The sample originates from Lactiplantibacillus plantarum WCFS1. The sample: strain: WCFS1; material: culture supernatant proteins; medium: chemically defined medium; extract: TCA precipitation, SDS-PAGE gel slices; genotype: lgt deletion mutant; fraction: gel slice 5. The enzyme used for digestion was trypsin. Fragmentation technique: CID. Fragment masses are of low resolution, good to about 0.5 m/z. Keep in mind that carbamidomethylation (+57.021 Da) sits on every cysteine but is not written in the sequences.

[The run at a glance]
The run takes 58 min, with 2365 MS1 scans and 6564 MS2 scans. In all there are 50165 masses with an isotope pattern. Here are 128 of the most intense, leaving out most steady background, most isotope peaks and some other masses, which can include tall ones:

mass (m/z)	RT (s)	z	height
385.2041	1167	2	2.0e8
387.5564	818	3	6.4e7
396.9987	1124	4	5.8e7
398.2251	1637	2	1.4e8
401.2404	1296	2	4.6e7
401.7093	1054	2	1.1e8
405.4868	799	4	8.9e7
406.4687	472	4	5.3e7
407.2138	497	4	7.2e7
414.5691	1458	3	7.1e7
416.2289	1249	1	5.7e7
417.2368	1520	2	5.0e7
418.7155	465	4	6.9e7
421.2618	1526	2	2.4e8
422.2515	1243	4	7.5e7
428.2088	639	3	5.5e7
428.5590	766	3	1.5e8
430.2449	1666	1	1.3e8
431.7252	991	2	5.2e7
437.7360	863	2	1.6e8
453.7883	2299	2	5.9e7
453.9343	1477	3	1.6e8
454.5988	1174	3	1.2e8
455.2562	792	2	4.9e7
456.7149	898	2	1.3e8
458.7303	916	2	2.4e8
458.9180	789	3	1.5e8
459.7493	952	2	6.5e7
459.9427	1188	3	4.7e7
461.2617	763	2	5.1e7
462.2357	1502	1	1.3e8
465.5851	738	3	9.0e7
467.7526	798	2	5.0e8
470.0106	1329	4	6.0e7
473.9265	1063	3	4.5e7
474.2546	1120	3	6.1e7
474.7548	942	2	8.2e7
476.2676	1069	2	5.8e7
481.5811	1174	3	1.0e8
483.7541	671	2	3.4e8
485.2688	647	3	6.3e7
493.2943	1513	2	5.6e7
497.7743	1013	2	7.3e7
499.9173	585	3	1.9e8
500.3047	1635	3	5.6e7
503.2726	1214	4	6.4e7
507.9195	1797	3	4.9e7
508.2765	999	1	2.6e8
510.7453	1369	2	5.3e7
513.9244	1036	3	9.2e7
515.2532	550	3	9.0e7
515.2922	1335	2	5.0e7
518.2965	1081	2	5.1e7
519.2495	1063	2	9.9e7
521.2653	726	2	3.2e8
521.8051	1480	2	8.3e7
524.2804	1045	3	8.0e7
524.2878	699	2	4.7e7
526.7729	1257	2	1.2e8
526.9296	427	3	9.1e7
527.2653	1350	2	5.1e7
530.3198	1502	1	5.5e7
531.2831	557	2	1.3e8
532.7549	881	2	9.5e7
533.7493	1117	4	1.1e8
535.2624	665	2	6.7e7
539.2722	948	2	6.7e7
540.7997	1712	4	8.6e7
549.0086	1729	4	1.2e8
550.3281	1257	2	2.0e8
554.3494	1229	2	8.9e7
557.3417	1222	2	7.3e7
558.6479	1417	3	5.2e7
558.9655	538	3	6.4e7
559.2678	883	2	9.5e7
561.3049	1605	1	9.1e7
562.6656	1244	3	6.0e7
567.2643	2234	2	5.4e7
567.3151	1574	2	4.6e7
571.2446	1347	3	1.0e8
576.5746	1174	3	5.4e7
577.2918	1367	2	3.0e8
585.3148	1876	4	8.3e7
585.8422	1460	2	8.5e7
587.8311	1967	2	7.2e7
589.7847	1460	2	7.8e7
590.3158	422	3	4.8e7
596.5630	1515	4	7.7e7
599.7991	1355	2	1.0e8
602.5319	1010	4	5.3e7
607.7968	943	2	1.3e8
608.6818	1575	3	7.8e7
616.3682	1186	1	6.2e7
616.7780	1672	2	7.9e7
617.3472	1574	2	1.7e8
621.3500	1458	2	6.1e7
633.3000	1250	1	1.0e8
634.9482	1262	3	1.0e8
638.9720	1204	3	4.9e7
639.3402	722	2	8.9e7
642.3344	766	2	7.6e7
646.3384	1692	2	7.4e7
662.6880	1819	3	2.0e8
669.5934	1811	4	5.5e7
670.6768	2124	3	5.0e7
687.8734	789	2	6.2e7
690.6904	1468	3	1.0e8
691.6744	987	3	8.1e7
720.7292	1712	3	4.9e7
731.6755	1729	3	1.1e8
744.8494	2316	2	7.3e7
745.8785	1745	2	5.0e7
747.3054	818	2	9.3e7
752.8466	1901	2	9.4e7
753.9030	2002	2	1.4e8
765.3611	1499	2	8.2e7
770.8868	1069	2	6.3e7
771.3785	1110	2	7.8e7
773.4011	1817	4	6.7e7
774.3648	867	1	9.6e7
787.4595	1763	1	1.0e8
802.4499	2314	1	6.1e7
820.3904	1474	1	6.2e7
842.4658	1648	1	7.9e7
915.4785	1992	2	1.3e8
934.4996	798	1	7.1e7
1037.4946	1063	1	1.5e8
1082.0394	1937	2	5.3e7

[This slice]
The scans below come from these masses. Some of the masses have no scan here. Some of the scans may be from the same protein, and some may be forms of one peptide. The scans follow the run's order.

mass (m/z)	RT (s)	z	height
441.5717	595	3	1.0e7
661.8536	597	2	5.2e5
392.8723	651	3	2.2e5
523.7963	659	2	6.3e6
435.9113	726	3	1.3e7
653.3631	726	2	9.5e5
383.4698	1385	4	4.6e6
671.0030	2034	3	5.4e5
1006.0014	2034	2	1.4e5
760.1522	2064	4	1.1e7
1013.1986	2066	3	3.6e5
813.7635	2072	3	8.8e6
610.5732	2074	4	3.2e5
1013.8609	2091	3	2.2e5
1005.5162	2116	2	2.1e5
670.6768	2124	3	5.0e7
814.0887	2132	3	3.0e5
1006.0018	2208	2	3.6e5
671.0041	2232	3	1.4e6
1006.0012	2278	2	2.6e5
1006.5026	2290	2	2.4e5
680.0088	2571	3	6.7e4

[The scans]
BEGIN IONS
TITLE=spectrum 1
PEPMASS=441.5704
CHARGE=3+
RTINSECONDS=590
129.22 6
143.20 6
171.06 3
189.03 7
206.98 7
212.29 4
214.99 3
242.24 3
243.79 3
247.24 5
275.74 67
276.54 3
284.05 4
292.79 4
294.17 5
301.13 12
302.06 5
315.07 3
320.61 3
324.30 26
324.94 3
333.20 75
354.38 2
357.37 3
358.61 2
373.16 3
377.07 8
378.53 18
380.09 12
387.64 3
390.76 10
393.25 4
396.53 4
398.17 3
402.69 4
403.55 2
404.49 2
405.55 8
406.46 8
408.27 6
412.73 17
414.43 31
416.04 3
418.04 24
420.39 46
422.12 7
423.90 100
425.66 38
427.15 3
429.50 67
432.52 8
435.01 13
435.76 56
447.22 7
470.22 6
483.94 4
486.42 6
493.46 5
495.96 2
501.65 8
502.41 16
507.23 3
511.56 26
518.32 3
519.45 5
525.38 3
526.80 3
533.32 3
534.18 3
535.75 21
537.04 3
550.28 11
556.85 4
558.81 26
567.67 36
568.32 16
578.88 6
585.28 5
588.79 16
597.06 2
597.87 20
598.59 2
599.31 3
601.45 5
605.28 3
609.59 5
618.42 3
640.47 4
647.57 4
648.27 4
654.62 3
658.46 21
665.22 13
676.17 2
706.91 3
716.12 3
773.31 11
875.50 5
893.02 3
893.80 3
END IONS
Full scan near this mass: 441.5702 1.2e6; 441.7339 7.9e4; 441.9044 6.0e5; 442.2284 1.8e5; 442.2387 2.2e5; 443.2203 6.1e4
Top candidate: STIKIDN[+0.9840]GAKM[+15.9949]K, confident
Protein: Lipoprotein, FMN-binding protein (lp_1070, F9UMN8)
Fragment ions:
333.20  y6^2
275.74  y5^2
435.76  parent-H2O^3
567.67  y10^2
558.81  y10-H2O^2
511.56  y9^2
658.46  b6
412.73  y11^3
502.41  y9-H2O^2
588.79  b11^2
665.22  y6
550.28  y5
773.31  b7
390.76  y7^2
189.03  b2
294.17  y2

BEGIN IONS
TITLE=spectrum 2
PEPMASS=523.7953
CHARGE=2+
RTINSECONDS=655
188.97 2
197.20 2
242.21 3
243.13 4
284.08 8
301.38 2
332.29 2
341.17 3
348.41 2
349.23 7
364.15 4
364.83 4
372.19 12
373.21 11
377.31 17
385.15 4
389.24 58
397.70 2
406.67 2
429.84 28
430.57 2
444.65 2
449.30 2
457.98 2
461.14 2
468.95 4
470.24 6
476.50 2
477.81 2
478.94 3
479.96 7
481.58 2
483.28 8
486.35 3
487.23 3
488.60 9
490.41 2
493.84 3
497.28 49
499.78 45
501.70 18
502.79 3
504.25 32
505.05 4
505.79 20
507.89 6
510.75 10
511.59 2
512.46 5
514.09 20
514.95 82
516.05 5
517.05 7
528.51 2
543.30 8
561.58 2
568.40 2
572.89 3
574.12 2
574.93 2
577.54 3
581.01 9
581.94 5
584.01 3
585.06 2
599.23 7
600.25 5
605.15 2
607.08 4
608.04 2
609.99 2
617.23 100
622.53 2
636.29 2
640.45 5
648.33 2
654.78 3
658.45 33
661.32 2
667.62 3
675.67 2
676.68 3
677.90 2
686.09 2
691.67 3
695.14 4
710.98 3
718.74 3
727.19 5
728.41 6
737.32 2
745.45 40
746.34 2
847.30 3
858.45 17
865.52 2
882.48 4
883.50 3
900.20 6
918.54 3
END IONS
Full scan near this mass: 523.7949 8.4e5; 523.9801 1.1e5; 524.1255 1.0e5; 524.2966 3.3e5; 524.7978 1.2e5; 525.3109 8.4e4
Relative to scan 1, this peptide measures about 276.11 Da lighter. Shared peaks include that scan's b6. Moved by the same mass, divided by the ion's charge: that scan's y6 to 389.24 (y4 here), y10^2 to 429.84 (y8^2 here).
Top candidate: STIKIDNGAK, confident
Protein: Lipoprotein, FMN-binding protein (lp_1070, F9UMN8)
Fragment ions:
617.23  y6
514.95  parent-H2O^2
389.24  y4
745.45  y7
658.45  b6
504.25  y5
429.84  y8^2
858.45  y8
372.19  y4-NH3
543.30  b5
284.08  b3-H2O
728.41  y7-NH3
505.05  y5 isotope
882.48  b9-H2O
746.34  y7 isotope

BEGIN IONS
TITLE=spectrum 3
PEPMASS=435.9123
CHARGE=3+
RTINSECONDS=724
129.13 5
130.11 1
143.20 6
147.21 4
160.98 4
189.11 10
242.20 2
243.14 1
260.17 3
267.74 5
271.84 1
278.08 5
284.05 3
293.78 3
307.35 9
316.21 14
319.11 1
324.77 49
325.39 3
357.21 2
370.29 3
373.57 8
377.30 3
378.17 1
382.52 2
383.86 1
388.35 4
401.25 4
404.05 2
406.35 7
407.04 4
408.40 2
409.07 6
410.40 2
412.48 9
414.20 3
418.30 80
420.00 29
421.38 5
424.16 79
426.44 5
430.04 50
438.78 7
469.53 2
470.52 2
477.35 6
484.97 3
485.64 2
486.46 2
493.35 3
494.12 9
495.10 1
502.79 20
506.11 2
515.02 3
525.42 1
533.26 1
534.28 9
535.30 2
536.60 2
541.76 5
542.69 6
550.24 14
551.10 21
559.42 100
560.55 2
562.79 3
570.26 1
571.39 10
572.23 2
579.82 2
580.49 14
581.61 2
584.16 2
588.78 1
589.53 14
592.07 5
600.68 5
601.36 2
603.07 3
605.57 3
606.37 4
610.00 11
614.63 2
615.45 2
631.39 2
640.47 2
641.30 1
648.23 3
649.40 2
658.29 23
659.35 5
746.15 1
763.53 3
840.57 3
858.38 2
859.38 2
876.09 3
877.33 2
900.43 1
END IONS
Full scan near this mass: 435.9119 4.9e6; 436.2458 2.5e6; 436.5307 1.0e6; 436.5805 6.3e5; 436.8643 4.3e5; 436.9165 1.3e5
Against scan 2, this peptide measures about 259.14 Da heavier. Recurring here: scan 2's b6. Shifted by that mass, divided by the ion's charge: scan 2's y4 to 648.23 (y6 here), y5 to 763.53 (y7 here), y8^2 to 559.42 (y10^2 here).
Top candidate: STIKIDNGAKMK, confident
Protein: Lipoprotein, FMN-binding protein (lp_1070, F9UMN8)
Fragment ions:
559.42  y10^2
324.77  y6^2
658.29  b6
502.79  y9^2
580.49  b11^2
550.24  y10-H2O^2
610.00  y11^2
571.39  b11-H2O^2
189.11  b2
494.12  y9-H2O^2 or y9-NH3^2
534.28  y5
438.78  y8^2
477.35  y4
278.08  y2
659.35  b6 isotope
147.21  y1
648.23  y6
763.53  y7
535.30  y5 isotope

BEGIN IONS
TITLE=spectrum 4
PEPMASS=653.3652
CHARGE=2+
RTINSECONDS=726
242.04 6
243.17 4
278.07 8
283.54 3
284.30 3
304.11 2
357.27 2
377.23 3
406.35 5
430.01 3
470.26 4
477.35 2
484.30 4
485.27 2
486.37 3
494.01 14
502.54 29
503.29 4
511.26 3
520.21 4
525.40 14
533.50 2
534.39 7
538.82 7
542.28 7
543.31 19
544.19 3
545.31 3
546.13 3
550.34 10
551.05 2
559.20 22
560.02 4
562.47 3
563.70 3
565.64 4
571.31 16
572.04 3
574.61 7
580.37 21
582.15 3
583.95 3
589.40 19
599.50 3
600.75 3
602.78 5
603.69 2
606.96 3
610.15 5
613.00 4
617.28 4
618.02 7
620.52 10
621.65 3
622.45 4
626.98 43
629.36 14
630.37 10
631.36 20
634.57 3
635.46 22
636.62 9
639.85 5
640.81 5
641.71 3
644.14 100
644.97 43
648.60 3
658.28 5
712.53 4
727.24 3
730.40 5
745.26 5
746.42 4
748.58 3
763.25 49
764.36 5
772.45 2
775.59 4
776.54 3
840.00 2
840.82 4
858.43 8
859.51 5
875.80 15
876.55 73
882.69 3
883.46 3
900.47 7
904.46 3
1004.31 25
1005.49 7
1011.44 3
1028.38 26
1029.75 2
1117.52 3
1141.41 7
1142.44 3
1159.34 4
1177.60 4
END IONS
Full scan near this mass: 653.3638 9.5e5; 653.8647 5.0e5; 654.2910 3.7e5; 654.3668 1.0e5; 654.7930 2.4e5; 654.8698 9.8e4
The same neutral mass as scan 3, at another charge and at about the same time. Recurring here: scan 3's b6, b11^2, y2, y7 and y10^2.
Top candidate: STIKIDNGAKMK, confident
Protein: Lipoprotein, FMN-binding protein (lp_1070, F9UMN8)
Fragment ions:
644.14  parent-H2O^2
876.55  y8
763.25  y7
1028.38  b10
1004.31  y9
559.20  y10^2
580.37  b11^2
631.36  y6-NH3
543.31  b5
525.40  b5-H2O
550.34  y10-H2O^2
278.07  y2
858.43  y8-H2O
1005.49  y9 isotope
900.47  b9
658.28  b6
859.51  y8-H2O isotope
764.36  y7 isotope
745.26  y7-H2O
1117.52  y10
544.19  b5 isotope
1011.44  b10-NH3
772.45  b7

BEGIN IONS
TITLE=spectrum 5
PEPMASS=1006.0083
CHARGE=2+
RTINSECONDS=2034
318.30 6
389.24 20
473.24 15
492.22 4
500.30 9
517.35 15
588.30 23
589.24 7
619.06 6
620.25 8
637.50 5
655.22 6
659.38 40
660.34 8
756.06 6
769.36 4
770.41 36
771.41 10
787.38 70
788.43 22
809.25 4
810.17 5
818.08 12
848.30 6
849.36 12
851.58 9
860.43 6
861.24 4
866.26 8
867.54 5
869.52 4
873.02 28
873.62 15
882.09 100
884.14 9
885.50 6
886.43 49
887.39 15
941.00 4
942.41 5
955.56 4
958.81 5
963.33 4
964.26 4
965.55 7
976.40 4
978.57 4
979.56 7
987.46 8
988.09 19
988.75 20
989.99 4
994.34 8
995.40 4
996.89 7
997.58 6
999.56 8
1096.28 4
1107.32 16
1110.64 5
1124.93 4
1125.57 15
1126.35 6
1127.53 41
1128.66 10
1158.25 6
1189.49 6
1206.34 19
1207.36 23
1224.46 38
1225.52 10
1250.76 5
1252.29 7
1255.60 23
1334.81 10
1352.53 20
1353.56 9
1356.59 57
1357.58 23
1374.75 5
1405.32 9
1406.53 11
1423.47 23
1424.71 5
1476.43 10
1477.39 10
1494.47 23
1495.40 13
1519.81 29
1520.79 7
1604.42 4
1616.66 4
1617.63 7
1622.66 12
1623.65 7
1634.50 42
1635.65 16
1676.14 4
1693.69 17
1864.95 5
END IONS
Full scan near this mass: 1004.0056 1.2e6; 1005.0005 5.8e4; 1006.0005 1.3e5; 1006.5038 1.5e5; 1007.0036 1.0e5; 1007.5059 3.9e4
Top candidate: TFQN[+0.9840]YTQQLVQAAQAGNK, probable; or TFQ[+0.9840]NYTQQLVQAAQAGNK, unlikely
Protein: Lipoprotein, FMN-binding protein (lp_1070, F9UMN8)
Fragment ions for the first candidate:
882.09  y16^2
787.38  y8
1356.59  y13
886.43  y9
1634.50  y15
1127.53  y11
659.38  y7
1224.46  b10
1519.81  y14
873.02  y16-H2O^2
1255.60  y12
1357.58  y13 isotope
1494.47  b13
588.30  y6
1423.47  b12
1207.36  b10-NH3
788.43  y8 isotope
1352.53  b11
389.24  y4
1693.69  b15
1635.65  y15 isotope
1107.32  b9-H2O
517.35  y5
1125.57  b9
887.39  y9 isotope
1495.40  b13 isotope
1622.66  b14
818.08  y15^2
1406.53  b12-NH3
1225.52  b10 isotope
1128.66  y11 isotope
884.14  b7
1353.56  b11 isotope
500.30  y10^2 or y5-NH3
866.26  b7-H2O
660.34  y7 isotope
999.56  y10
994.34  b8-H2O
1520.79  y14 isotope
1623.65  b14 isotope
589.24  y6 isotope
996.89  parent-H2O^2
1617.63  y15-NH3
655.22  b5
318.30  y3
756.06  b6
1110.64  y11-NH3
1864.95  b17
769.36  y8-H2O
955.56  y17^2
492.22  b4
1616.66  y15-H2O

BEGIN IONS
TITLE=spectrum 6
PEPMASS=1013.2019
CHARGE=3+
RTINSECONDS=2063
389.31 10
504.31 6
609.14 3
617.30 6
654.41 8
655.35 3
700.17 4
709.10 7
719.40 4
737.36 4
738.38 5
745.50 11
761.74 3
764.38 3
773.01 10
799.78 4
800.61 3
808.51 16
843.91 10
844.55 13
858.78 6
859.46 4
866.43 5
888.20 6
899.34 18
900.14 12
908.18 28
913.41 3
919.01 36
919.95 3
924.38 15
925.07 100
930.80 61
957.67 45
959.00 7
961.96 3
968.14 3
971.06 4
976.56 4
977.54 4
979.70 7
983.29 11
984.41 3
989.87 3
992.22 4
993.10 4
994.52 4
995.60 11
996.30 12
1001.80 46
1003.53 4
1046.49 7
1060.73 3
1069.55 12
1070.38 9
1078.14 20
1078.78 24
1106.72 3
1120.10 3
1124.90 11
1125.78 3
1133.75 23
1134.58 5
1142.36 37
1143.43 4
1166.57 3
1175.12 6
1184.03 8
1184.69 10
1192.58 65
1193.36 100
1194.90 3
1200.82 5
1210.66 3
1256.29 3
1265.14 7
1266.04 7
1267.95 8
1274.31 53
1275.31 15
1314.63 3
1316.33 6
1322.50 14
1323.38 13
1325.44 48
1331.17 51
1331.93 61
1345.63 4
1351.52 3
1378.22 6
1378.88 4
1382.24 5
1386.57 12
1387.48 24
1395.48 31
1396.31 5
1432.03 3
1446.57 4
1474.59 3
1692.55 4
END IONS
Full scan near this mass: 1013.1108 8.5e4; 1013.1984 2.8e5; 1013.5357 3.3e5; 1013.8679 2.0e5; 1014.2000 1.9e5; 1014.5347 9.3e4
Relative to scan 2, this peptide measures about 1991.01 Da heavier. Recurring here: that scan's y4, y5, y6 and y7.
Top candidate: TFQNYTQQLVQAAQAGNKSTIKIDNGAK, confident
Protein: Lipoprotein, FMN-binding protein (lp_1070, F9UMN8)
Fragment ions:
1192.58  y23^2
930.80  y26^3
1274.31  y24^2
1331.17  y25^2
1325.44  b24^2
957.67  y19^2
1142.36  y22^2
1395.48  y26^2
908.18  y18^2
1078.14  y21^2
808.51  y16^2
1322.50  y25-H2O^2 or y25-NH3^2
1386.57  y26-H2O^2 or y26-NH3^2
1069.55  y21-NH3^2 or y21-H2O^2
996.30  b18^2
745.50  y7
773.01  y15^2
389.31  y4
843.91  y17^2 or y24-H2O^3
654.41  b5
709.10  y14^2
1046.49  y10
617.30  y6
504.31  y5
1382.24  b25^2
1345.63  y13
994.52  b8-NH3
737.36  b6-H2O
655.35  b5 isotope
1351.52  b11

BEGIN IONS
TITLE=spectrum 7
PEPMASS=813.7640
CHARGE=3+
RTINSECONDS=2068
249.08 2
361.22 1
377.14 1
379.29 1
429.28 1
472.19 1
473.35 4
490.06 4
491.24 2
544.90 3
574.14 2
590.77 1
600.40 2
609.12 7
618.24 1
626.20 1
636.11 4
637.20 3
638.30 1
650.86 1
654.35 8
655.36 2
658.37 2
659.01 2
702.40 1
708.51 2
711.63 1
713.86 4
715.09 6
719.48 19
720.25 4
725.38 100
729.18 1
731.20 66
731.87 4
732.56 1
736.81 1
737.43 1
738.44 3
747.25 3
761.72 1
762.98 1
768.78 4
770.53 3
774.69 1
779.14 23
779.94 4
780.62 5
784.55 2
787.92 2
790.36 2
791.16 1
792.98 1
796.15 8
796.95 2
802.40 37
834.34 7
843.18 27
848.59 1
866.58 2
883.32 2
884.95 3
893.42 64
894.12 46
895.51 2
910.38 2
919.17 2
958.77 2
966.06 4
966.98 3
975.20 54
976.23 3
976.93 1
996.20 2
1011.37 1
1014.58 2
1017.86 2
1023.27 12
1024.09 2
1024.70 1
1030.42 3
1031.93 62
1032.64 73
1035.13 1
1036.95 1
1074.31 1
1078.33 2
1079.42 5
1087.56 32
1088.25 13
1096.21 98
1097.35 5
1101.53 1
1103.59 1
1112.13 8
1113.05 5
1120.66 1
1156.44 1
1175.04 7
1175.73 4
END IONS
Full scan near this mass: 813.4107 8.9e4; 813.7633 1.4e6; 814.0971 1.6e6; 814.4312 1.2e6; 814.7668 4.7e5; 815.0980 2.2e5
Relative to scan 6, this peptide measures about 598.31 Da lighter. Shared peaks include that scan's b5. Shifted by that mass, divided by the ion's charge: that scan's y18^2 to 609.12 (y12^2 here), y19^2 to 658.37 (y13^2 here), y21^2 to 779.14 (y15^2 here), y22^2 to 843.18 (y16^2 here), y23^2 to 893.42 (y17^2 here).
Top candidate: TFQNYTQQLVQAAQAGNKSTIK, confident
Protein: Lipoprotein, FMN-binding protein (lp_1070, F9UMN8)
Fragment ions:
1096.21  y20^2
731.20  y20^3
893.42  y17^2
1031.93  y19^2
975.20  y18^2
802.40  b14-H2O^2
843.18  y16^2
779.14  y15^2
1023.27  y19-H2O^2
654.35  b5
609.12  y12^2
715.09  y14^2
544.90  y11^2
658.37  y13^2
249.08  b2
655.36  b5 isotope

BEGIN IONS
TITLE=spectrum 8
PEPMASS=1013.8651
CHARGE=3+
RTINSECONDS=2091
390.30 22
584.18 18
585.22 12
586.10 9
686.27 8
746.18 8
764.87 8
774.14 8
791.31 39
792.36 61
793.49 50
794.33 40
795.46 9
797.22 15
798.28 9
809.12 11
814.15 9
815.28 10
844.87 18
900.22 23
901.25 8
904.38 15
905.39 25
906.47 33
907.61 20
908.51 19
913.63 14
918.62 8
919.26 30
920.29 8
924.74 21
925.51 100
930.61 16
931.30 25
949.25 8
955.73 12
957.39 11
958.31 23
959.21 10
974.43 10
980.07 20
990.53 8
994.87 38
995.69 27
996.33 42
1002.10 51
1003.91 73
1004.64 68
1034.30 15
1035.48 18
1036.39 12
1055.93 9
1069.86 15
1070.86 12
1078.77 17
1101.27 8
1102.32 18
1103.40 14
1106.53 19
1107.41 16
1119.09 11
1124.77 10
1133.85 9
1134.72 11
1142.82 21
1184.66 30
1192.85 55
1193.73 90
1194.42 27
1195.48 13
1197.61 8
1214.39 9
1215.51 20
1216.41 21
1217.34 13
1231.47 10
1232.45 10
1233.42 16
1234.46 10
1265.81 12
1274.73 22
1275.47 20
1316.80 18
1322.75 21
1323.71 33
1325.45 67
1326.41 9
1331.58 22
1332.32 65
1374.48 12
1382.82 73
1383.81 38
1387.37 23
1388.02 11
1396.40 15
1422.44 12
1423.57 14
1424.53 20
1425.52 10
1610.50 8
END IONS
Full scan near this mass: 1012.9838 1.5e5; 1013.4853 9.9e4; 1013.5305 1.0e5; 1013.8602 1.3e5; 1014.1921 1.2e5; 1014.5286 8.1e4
Top candidate: TFQNYTQQLVQAAQAGNKSTIKIDN[+0.9840]GAK as its M+1 isotope, likely
Protein: Lipoprotein, FMN-binding protein (lp_1070, F9UMN8), if the peptide is right
Fragment ions:
1382.82  b25^2
1325.45  b24^2
1192.85  y23^2
996.33  b18^2
958.31  y19^2
1274.73  y24^2
390.30  y4
1331.58  y25^2
1142.82  y22^2
1106.53  b9-H2O
1078.77  y21^2
1107.41  b9-H2O isotope
809.12  y16^2
949.25  y19-H2O^2

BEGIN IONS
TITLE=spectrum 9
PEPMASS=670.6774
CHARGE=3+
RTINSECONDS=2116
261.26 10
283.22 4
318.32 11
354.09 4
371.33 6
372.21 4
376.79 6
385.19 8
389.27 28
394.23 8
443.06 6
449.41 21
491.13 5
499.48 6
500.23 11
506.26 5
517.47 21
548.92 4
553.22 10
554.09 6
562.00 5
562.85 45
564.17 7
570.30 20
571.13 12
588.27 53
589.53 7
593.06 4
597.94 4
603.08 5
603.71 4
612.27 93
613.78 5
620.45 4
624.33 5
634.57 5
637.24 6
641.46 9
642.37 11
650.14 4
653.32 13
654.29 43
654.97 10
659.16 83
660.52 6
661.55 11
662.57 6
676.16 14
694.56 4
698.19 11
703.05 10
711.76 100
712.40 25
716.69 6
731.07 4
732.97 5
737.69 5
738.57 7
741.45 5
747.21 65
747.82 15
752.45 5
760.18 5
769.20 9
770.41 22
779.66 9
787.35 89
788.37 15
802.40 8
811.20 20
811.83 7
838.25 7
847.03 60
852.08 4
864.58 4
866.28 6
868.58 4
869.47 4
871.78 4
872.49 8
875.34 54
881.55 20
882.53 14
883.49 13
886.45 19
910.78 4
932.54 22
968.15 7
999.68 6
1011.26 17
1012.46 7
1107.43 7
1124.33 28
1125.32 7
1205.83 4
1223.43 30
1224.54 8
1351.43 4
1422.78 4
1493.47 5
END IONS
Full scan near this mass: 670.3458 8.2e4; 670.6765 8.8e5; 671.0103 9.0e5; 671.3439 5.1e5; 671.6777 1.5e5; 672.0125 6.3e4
Compared with scan 5, this peptide measures about 0.99 Da lighter. The peaks in common include that scan's y3, y4, y5, y6, y7, y8, y9 and y10.
Top candidate: TFQNYTQQLVQAAQAGNK, confident
Protein: Lipoprotein, FMN-binding protein (lp_1070, F9UMN8)
Fragment ions:
711.76  b12^2
612.27  b10^2
787.35  y8
659.16  y7
747.21  b13^2
847.03  b15^2
875.34  b16^2
588.27  y6
562.85  b9^2
654.29  b5
1223.43  b10
1124.33  b9
389.27  y4
770.41  y8-NH3
932.54  b17^2
517.47  y5
570.30  y6-H2O
811.20  b14^2
881.55  y16^2
886.45  y9
1011.26  b8
788.37  y8 isotope
676.16  b11^2
318.32  y3
642.37  y7-NH3
500.23  y10^2 or y5-NH3
261.26  y2
703.05  b12-H2O^2
769.20  y8-H2O
394.23  y8^2
872.49  y16-H2O^2
1224.54  b10 isotope
1125.32  b9 isotope
637.24  b5-NH3
999.68  y10
491.13  b4
1422.78  b12

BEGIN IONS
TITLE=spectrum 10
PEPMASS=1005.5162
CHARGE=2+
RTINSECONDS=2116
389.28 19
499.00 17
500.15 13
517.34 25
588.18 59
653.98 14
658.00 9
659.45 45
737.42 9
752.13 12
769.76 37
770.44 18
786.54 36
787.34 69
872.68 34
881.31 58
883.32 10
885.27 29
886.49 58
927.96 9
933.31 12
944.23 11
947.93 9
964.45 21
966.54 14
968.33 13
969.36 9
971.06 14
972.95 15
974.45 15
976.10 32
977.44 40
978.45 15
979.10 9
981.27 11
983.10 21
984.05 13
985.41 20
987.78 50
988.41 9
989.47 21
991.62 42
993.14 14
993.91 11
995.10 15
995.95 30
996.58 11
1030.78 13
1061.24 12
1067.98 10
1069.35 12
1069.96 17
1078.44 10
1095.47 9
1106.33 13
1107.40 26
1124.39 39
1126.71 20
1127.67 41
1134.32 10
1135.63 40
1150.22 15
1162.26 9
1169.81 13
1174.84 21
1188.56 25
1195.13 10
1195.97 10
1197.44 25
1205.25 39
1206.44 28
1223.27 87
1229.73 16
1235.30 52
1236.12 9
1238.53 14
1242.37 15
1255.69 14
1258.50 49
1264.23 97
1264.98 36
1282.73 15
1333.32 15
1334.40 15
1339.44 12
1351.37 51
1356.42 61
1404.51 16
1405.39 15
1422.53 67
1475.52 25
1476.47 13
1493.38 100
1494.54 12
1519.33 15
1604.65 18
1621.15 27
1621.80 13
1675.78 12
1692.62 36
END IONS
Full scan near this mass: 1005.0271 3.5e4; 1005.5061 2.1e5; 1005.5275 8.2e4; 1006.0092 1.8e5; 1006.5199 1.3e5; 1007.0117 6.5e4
Same neutral mass as scan 9, at another charge and at about the same time. Recurring here: that scan's b12, y4, y5, y6, y7, y8, y9 and y16^2.
Top candidate: TFQNYTQQLVQAAQAGNK, confident
Protein: Lipoprotein, FMN-binding protein (lp_1070, F9UMN8)
Fragment ions:
1493.38  b13
1223.27  b10
787.34  y8
1422.53  b12
1356.42  y13
588.18  y6
886.49  y9
881.31  y16^2
1351.37  b11
659.45  y7
1127.67  y11
1124.39  b9
1692.62  b15
1107.40  b9-NH3
517.34  y5
1475.52  b13-H2O
389.28  y4
1604.65  b14-NH3
1404.51  b12-H2O
1334.40  b11-NH3
1405.39  b12-H2O isotope
1238.53  y12-NH3
653.98  b5
1255.69  y12
1621.80  b14
1106.33  b9-H2O
1476.47  b13-H2O isotope
1494.54  b13 isotope
996.58  parent-H2O^2
883.32  b7

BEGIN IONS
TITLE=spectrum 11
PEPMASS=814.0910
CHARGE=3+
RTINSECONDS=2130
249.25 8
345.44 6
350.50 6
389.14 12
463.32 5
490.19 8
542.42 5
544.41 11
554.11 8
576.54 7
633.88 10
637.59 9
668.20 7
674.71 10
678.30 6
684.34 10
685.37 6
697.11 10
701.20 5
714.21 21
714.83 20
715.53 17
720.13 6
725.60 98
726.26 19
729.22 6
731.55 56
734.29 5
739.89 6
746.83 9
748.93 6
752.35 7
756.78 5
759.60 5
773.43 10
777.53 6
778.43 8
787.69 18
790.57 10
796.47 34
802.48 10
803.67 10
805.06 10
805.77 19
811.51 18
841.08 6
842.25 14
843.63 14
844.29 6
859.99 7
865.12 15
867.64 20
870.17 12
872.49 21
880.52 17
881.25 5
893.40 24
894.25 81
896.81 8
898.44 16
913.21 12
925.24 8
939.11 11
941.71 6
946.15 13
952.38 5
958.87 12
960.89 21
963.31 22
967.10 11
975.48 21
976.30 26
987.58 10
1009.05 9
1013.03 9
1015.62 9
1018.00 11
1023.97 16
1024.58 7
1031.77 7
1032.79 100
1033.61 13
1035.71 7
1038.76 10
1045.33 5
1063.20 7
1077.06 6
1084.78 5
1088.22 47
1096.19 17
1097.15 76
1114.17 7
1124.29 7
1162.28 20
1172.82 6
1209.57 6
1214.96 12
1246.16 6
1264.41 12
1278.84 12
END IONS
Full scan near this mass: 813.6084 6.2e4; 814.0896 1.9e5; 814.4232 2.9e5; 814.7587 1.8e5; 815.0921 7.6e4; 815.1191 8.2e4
Top candidate: TFQNYTQQLVQ[+0.9840]AAQAGNKSTIK, unlikely; or TFQNYTQQ[+0.9840]LVQAAQAGNKSTIK, unlikely; or TFQNYTQQLVQAAQAGN[+0.9840]KSTIK, unlikely; or TFQNYTQ[+0.9840]QLVQAAQAGNKSTIK, unlikely
Protein: Lipoprotein, FMN-binding protein (lp_1070, F9UMN8)
Fragment ions for the first candidate:
1032.79  y19^2
725.60  y20-H2O^3
894.25  y17^2
731.55  y20^3
975.48  y18^2
715.53  y14^2
843.63  y16^2
249.25  b2
576.54  y5

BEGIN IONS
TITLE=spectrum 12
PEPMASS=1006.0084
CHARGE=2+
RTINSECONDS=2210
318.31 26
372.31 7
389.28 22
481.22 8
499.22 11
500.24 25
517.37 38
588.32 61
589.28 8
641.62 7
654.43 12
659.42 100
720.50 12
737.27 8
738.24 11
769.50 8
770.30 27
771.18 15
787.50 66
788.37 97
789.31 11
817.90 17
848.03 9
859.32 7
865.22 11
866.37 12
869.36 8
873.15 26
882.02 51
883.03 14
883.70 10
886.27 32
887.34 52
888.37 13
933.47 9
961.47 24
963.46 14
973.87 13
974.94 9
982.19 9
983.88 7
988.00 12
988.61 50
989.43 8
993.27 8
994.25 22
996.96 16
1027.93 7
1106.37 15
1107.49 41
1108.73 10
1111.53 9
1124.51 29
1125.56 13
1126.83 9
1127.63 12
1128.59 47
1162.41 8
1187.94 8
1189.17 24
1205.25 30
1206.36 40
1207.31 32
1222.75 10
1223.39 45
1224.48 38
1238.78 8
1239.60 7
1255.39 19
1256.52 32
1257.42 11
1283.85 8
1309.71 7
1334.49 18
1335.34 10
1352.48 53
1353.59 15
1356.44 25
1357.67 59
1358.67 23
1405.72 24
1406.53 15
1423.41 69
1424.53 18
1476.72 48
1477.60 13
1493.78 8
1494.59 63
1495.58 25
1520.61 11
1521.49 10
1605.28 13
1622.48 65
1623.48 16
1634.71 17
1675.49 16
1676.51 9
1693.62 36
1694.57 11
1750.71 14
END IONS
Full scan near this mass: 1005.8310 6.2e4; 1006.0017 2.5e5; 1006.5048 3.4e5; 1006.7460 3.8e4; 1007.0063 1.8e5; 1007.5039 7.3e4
Same precursor as scan 5, but 3 min later. A modification may sit on another residue here, which would move the fragments between the two sites. Recurring here: that scan's y3, y4, y5, y6, y7, y15, y15^2 and y16^2.
Top candidate: TFQNYTQQLVQ[+0.9840]AAQAGNK, likely; or TFQNYTQQ[+0.9840]LVQAAQAGNK, unlikely
Protein: Lipoprotein, FMN-binding protein (lp_1070, F9UMN8)
Fragment ions for the first candidate:
659.42  y7
788.37  y8
1423.41  b12
1622.48  b14
1494.59  b13
588.32  y6
1357.67  y13
1352.48  b11
887.34  y9
882.02  y16^2
1128.59  y11
1223.39  b10
1224.48  b10 isotope
517.37  y5
1693.62  b15
1256.52  y12
1124.51  b9
770.30  y8-H2O
318.31  y3
500.24  y5-NH3
1495.58  b13 isotope
1358.67  y13 isotope
994.25  b8-NH3
389.28  y4
1334.49  b11-H2O
1424.53  b12 isotope
817.90  y15^2
1634.71  y15
996.96  parent-H2O^2
1623.48  b14 isotope
1353.59  b11 isotope
771.18  y8-H2O isotope
1106.37  b9-H2O
1750.71  b16
888.37  y9 isotope
1125.56  b9 isotope
866.37  b7-NH3
654.43  b5
1694.57  b15 isotope
738.24  b6-NH3
1257.42  y12 isotope
1520.61  y14
789.31  y8 isotope
499.22  y5-H2O
865.22  b7-H2O
1335.34  b11-H2O isotope
1521.49  y14 isotope
1111.53  y11-NH3
737.27  b6-H2O
993.27  b8-H2O
589.28  y6 isotope
869.36  y9-H2O
372.31  y4-NH3

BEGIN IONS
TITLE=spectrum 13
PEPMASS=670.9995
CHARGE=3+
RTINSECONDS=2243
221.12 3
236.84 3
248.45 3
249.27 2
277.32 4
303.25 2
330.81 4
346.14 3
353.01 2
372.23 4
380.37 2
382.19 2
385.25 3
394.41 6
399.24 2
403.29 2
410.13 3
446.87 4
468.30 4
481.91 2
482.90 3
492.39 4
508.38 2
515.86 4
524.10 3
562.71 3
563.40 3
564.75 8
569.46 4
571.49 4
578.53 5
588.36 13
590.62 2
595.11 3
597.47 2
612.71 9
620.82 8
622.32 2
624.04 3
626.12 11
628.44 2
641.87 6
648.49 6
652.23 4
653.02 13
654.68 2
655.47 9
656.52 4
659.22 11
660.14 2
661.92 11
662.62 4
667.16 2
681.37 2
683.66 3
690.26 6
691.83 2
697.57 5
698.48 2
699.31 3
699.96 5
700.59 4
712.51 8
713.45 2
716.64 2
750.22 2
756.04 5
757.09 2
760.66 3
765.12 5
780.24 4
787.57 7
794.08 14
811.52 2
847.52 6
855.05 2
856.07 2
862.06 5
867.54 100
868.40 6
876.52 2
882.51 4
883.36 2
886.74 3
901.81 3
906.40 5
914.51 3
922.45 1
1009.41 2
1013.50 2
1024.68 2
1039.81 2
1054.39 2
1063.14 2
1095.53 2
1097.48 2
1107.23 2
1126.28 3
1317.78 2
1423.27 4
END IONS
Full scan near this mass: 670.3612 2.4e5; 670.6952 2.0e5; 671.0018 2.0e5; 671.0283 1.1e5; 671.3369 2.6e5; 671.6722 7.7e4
Same neutral mass as scan 5, in a different charge state, but 3 min later. Shared peaks include scan 5's b4, b5, y6, y7 and y8.
Top candidate: TFQN[+0.9840]YTQQLVQAAQAGNK, possible; or TFQ[+0.9840]NYTQQLVQAAQAGNK, unlikely; or TFQNYTQQ[+0.9840]LVQAAQAGNK, unlikely
Protein: Lipoprotein, FMN-binding protein (lp_1070, F9UMN8)
Fragment ions for the first candidate:
588.36  y6
659.22  y7
655.47  b5
612.71  b10^2
787.57  y8
492.39  b4
656.52  b5 isotope
760.66  y14^2
221.12  a2
628.44  y12^2
660.14  y7 isotope

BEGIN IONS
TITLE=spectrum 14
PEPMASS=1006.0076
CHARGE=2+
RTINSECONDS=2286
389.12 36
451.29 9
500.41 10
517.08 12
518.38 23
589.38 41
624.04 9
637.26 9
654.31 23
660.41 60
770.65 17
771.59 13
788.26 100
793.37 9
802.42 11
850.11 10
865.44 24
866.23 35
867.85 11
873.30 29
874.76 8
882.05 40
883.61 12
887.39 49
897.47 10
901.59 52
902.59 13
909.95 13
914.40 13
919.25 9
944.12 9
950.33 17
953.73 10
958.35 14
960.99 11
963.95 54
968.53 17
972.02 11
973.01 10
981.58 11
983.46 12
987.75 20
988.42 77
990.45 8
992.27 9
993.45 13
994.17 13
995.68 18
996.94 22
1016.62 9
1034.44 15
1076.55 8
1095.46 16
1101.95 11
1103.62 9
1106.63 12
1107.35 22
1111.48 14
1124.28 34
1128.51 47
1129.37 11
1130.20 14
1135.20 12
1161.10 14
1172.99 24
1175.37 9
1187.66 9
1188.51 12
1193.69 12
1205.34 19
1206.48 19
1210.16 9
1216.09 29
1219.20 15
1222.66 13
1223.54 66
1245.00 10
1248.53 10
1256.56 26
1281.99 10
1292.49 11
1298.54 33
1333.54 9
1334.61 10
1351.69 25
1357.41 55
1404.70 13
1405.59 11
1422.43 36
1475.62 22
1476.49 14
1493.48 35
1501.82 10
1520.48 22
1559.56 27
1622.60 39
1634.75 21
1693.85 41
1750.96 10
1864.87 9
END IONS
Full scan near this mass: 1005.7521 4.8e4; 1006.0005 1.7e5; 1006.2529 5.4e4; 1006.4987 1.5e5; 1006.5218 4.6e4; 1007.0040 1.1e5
The same precursor as scan 5, but 4 min later. A modification may sit on another residue here, which would move the fragments between the two sites. Shared peaks include scan 5's b14, b15, b17, y4, y15 and y16^2.
Top candidate: TFQNYTQQLVQAAQ[+0.9840]AGNK, probable
Protein: Lipoprotein, FMN-binding protein (lp_1070, F9UMN8)
Fragment ions:
788.26  y8
1223.54  b10
660.41  y7
1357.41  y13
887.39  y9
1128.51  y11
1693.85  b15
589.38  y6
882.05  y16^2
1622.60  b14
1422.43  b12
389.12  y4
1493.48  b13
866.23  b7-NH3
1124.28  b9
1256.56  y12
1351.69  b11
865.44  b7-H2O
518.38  y5
654.31  b5
996.94  parent-H2O^2
1107.35  b9-NH3
1475.62  b13-H2O
1634.75  y15
1206.48  b10-NH3
1476.49  b13-H2O isotope
1111.48  y11-NH3
993.45  b8-H2O
1404.70  b12-H2O
983.46  a8 or y10-NH3
1129.37  y11 isotope
1334.61  b11-NH3
1864.87  b17
637.26  b5-NH3
1333.54  b11-H2O

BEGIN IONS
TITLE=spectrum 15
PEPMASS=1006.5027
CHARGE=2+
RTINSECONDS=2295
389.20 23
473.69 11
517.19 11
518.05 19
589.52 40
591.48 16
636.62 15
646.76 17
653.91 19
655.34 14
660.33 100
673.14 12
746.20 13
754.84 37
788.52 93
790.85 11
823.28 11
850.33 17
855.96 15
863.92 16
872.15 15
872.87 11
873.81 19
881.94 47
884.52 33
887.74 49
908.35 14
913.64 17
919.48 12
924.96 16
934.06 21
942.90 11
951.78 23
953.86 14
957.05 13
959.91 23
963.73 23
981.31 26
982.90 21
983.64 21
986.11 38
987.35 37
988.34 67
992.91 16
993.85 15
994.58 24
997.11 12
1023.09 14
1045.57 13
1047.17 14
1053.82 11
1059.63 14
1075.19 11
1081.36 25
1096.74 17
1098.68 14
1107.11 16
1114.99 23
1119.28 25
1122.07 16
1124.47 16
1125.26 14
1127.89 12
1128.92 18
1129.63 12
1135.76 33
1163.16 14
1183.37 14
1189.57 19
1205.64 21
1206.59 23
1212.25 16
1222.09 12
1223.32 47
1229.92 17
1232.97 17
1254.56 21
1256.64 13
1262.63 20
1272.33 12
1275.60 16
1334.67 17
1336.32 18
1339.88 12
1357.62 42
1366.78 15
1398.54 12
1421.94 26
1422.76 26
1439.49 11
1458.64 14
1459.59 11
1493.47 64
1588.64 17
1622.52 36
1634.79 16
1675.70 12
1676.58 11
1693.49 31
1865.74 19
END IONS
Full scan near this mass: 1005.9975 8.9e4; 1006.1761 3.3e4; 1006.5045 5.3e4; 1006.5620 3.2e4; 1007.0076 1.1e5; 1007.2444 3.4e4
Top candidate: TFQNYTQQLVQAAQAGN[+0.9840]K as its M+1 isotope, probable
Protein: Lipoprotein, FMN-binding protein (lp_1070, F9UMN8)
Fragment ions:
660.33  y7
788.52  y8
887.74  y9
881.94  y16^2
1357.62  y13
589.52  y6
1422.76  b12
1206.59  b10-NH3
1205.64  b10-H2O
1334.67  b11-NH3
1124.47  b9
1634.79  y15
1256.64  y12
997.11  parent-H2O^2

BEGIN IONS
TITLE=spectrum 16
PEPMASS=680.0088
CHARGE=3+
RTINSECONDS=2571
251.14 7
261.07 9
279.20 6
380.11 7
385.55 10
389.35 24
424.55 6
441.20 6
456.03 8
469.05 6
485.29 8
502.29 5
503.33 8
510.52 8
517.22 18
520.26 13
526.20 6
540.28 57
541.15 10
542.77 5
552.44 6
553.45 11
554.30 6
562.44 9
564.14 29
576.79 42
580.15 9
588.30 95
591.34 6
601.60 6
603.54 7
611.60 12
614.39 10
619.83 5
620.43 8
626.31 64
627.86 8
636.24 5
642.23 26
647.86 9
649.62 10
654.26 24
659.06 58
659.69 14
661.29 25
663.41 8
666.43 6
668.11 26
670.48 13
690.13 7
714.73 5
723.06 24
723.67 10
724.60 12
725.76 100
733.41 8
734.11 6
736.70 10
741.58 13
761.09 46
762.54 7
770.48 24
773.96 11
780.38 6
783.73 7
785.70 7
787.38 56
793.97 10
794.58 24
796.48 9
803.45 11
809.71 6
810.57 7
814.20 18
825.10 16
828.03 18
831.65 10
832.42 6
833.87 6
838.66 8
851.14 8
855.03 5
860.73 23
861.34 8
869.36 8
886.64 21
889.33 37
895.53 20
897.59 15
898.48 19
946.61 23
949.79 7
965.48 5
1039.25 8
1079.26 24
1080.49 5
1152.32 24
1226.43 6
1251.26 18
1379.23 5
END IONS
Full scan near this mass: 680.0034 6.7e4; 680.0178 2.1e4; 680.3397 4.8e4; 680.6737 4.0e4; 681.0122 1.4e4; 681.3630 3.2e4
Relative to scan 10, this peptide measures about 27.99 Da heavier. The peaks in common include that scan's b5, y4, y5, y6, y7 and y8. Moved by the same mass, divided by the ion's charge: scan 10's b9 to 1152.32, y16^2 to 895.53.
Top candidate: TFQNYT[+27.9949]QQLVQAAQAGNK, probable
Protein: Lipoprotein, FMN-binding protein (lp_1070, F9UMN8)
Fragment ions:
725.76  b12^2
588.30  y6
626.31  b10^2
659.06  y7
787.38  y8
761.09  b13^2
576.79  b9^2
889.33  b16^2
564.14  y11^2
642.23  y7-NH3
1152.32  b9
654.26  b5
389.35  y4
946.61  b17^2
886.64  y9 or y16-H2O^2
895.53  y16^2
517.22  y5
831.65  y15^2
261.07  y2
1039.25  b8
636.24  b5-H2O

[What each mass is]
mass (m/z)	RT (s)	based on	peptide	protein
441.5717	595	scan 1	STIKIDN[+0.9840]GAKM[+15.9949]K	Lipoprotein, FMN-binding protein (F9UMN8)
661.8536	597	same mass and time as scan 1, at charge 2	STIKIDN[+0.9840]GAKM[+15.9949]K	Lipoprotein, FMN-binding protein (F9UMN8)
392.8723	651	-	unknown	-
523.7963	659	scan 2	STIKIDNGAK	Lipoprotein, FMN-binding protein (F9UMN8)
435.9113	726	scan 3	STIKIDNGAKMK	Lipoprotein, FMN-binding protein (F9UMN8)
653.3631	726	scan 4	STIKIDNGAKMK	Lipoprotein, FMN-binding protein (F9UMN8)
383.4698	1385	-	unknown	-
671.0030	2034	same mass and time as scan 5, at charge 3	TFQN[+0.9840]YTQQLVQAAQAGNK (site uncertain)	Lipoprotein, FMN-binding protein (F9UMN8)
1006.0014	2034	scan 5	TFQN[+0.9840]YTQQLVQAAQAGNK (site uncertain)	Lipoprotein, FMN-binding protein (F9UMN8)
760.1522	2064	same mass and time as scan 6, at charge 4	TFQNYTQQLVQAAQAGNKSTIKIDNGAK	Lipoprotein, FMN-binding protein (F9UMN8)
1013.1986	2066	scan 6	TFQNYTQQLVQAAQAGNKSTIKIDNGAK	Lipoprotein, FMN-binding protein (F9UMN8)
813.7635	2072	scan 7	TFQNYTQQLVQAAQAGNKSTIK	Lipoprotein, FMN-binding protein (F9UMN8)
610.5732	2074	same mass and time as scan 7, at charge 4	TFQNYTQQLVQAAQAGNKSTIK	Lipoprotein, FMN-binding protein (F9UMN8)
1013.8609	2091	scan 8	TFQNYTQQLVQAAQAGNKSTIKIDN[+0.9840]GAK as its M+1 isotope (uncertain)	Lipoprotein, FMN-binding protein (F9UMN8), if the peptide is right
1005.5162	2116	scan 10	TFQNYTQQLVQAAQAGNK	Lipoprotein, FMN-binding protein (F9UMN8)
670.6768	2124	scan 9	TFQNYTQQLVQAAQAGNK	Lipoprotein, FMN-binding protein (F9UMN8)
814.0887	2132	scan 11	TFQNYTQQLVQ[+0.9840]AAQAGNKSTIK (site uncertain)	Lipoprotein, FMN-binding protein (F9UMN8)
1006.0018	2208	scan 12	TFQNYTQQLVQ[+0.9840]AAQAGNK (site uncertain)	Lipoprotein, FMN-binding protein (F9UMN8)
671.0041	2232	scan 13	TFQN[+0.9840]YTQQLVQAAQAGNK (site uncertain)	Lipoprotein, FMN-binding protein (F9UMN8)
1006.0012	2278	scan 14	TFQNYTQQLVQAAQ[+0.9840]AGNK	Lipoprotein, FMN-binding protein (F9UMN8)
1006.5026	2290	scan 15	TFQNYTQQLVQAAQAGN[+0.9840]K as its M+1 isotope	Lipoprotein, FMN-binding protein (F9UMN8)
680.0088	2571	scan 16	TFQNYT[+27.9949]QQLVQAAQAGNK	Lipoprotein, FMN-binding protein (F9UMN8)

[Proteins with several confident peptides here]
- Scans 1, 2, 3, 4, 5, 6, 7, 9, 10, 11, 12, 13, 14, 15 and 16: 5 peptides of Lipoprotein, FMN-binding protein (lp_1070, F9UMN8). These scans cover residues 157-186 of its 308 residues. Scan 8 may belong here too.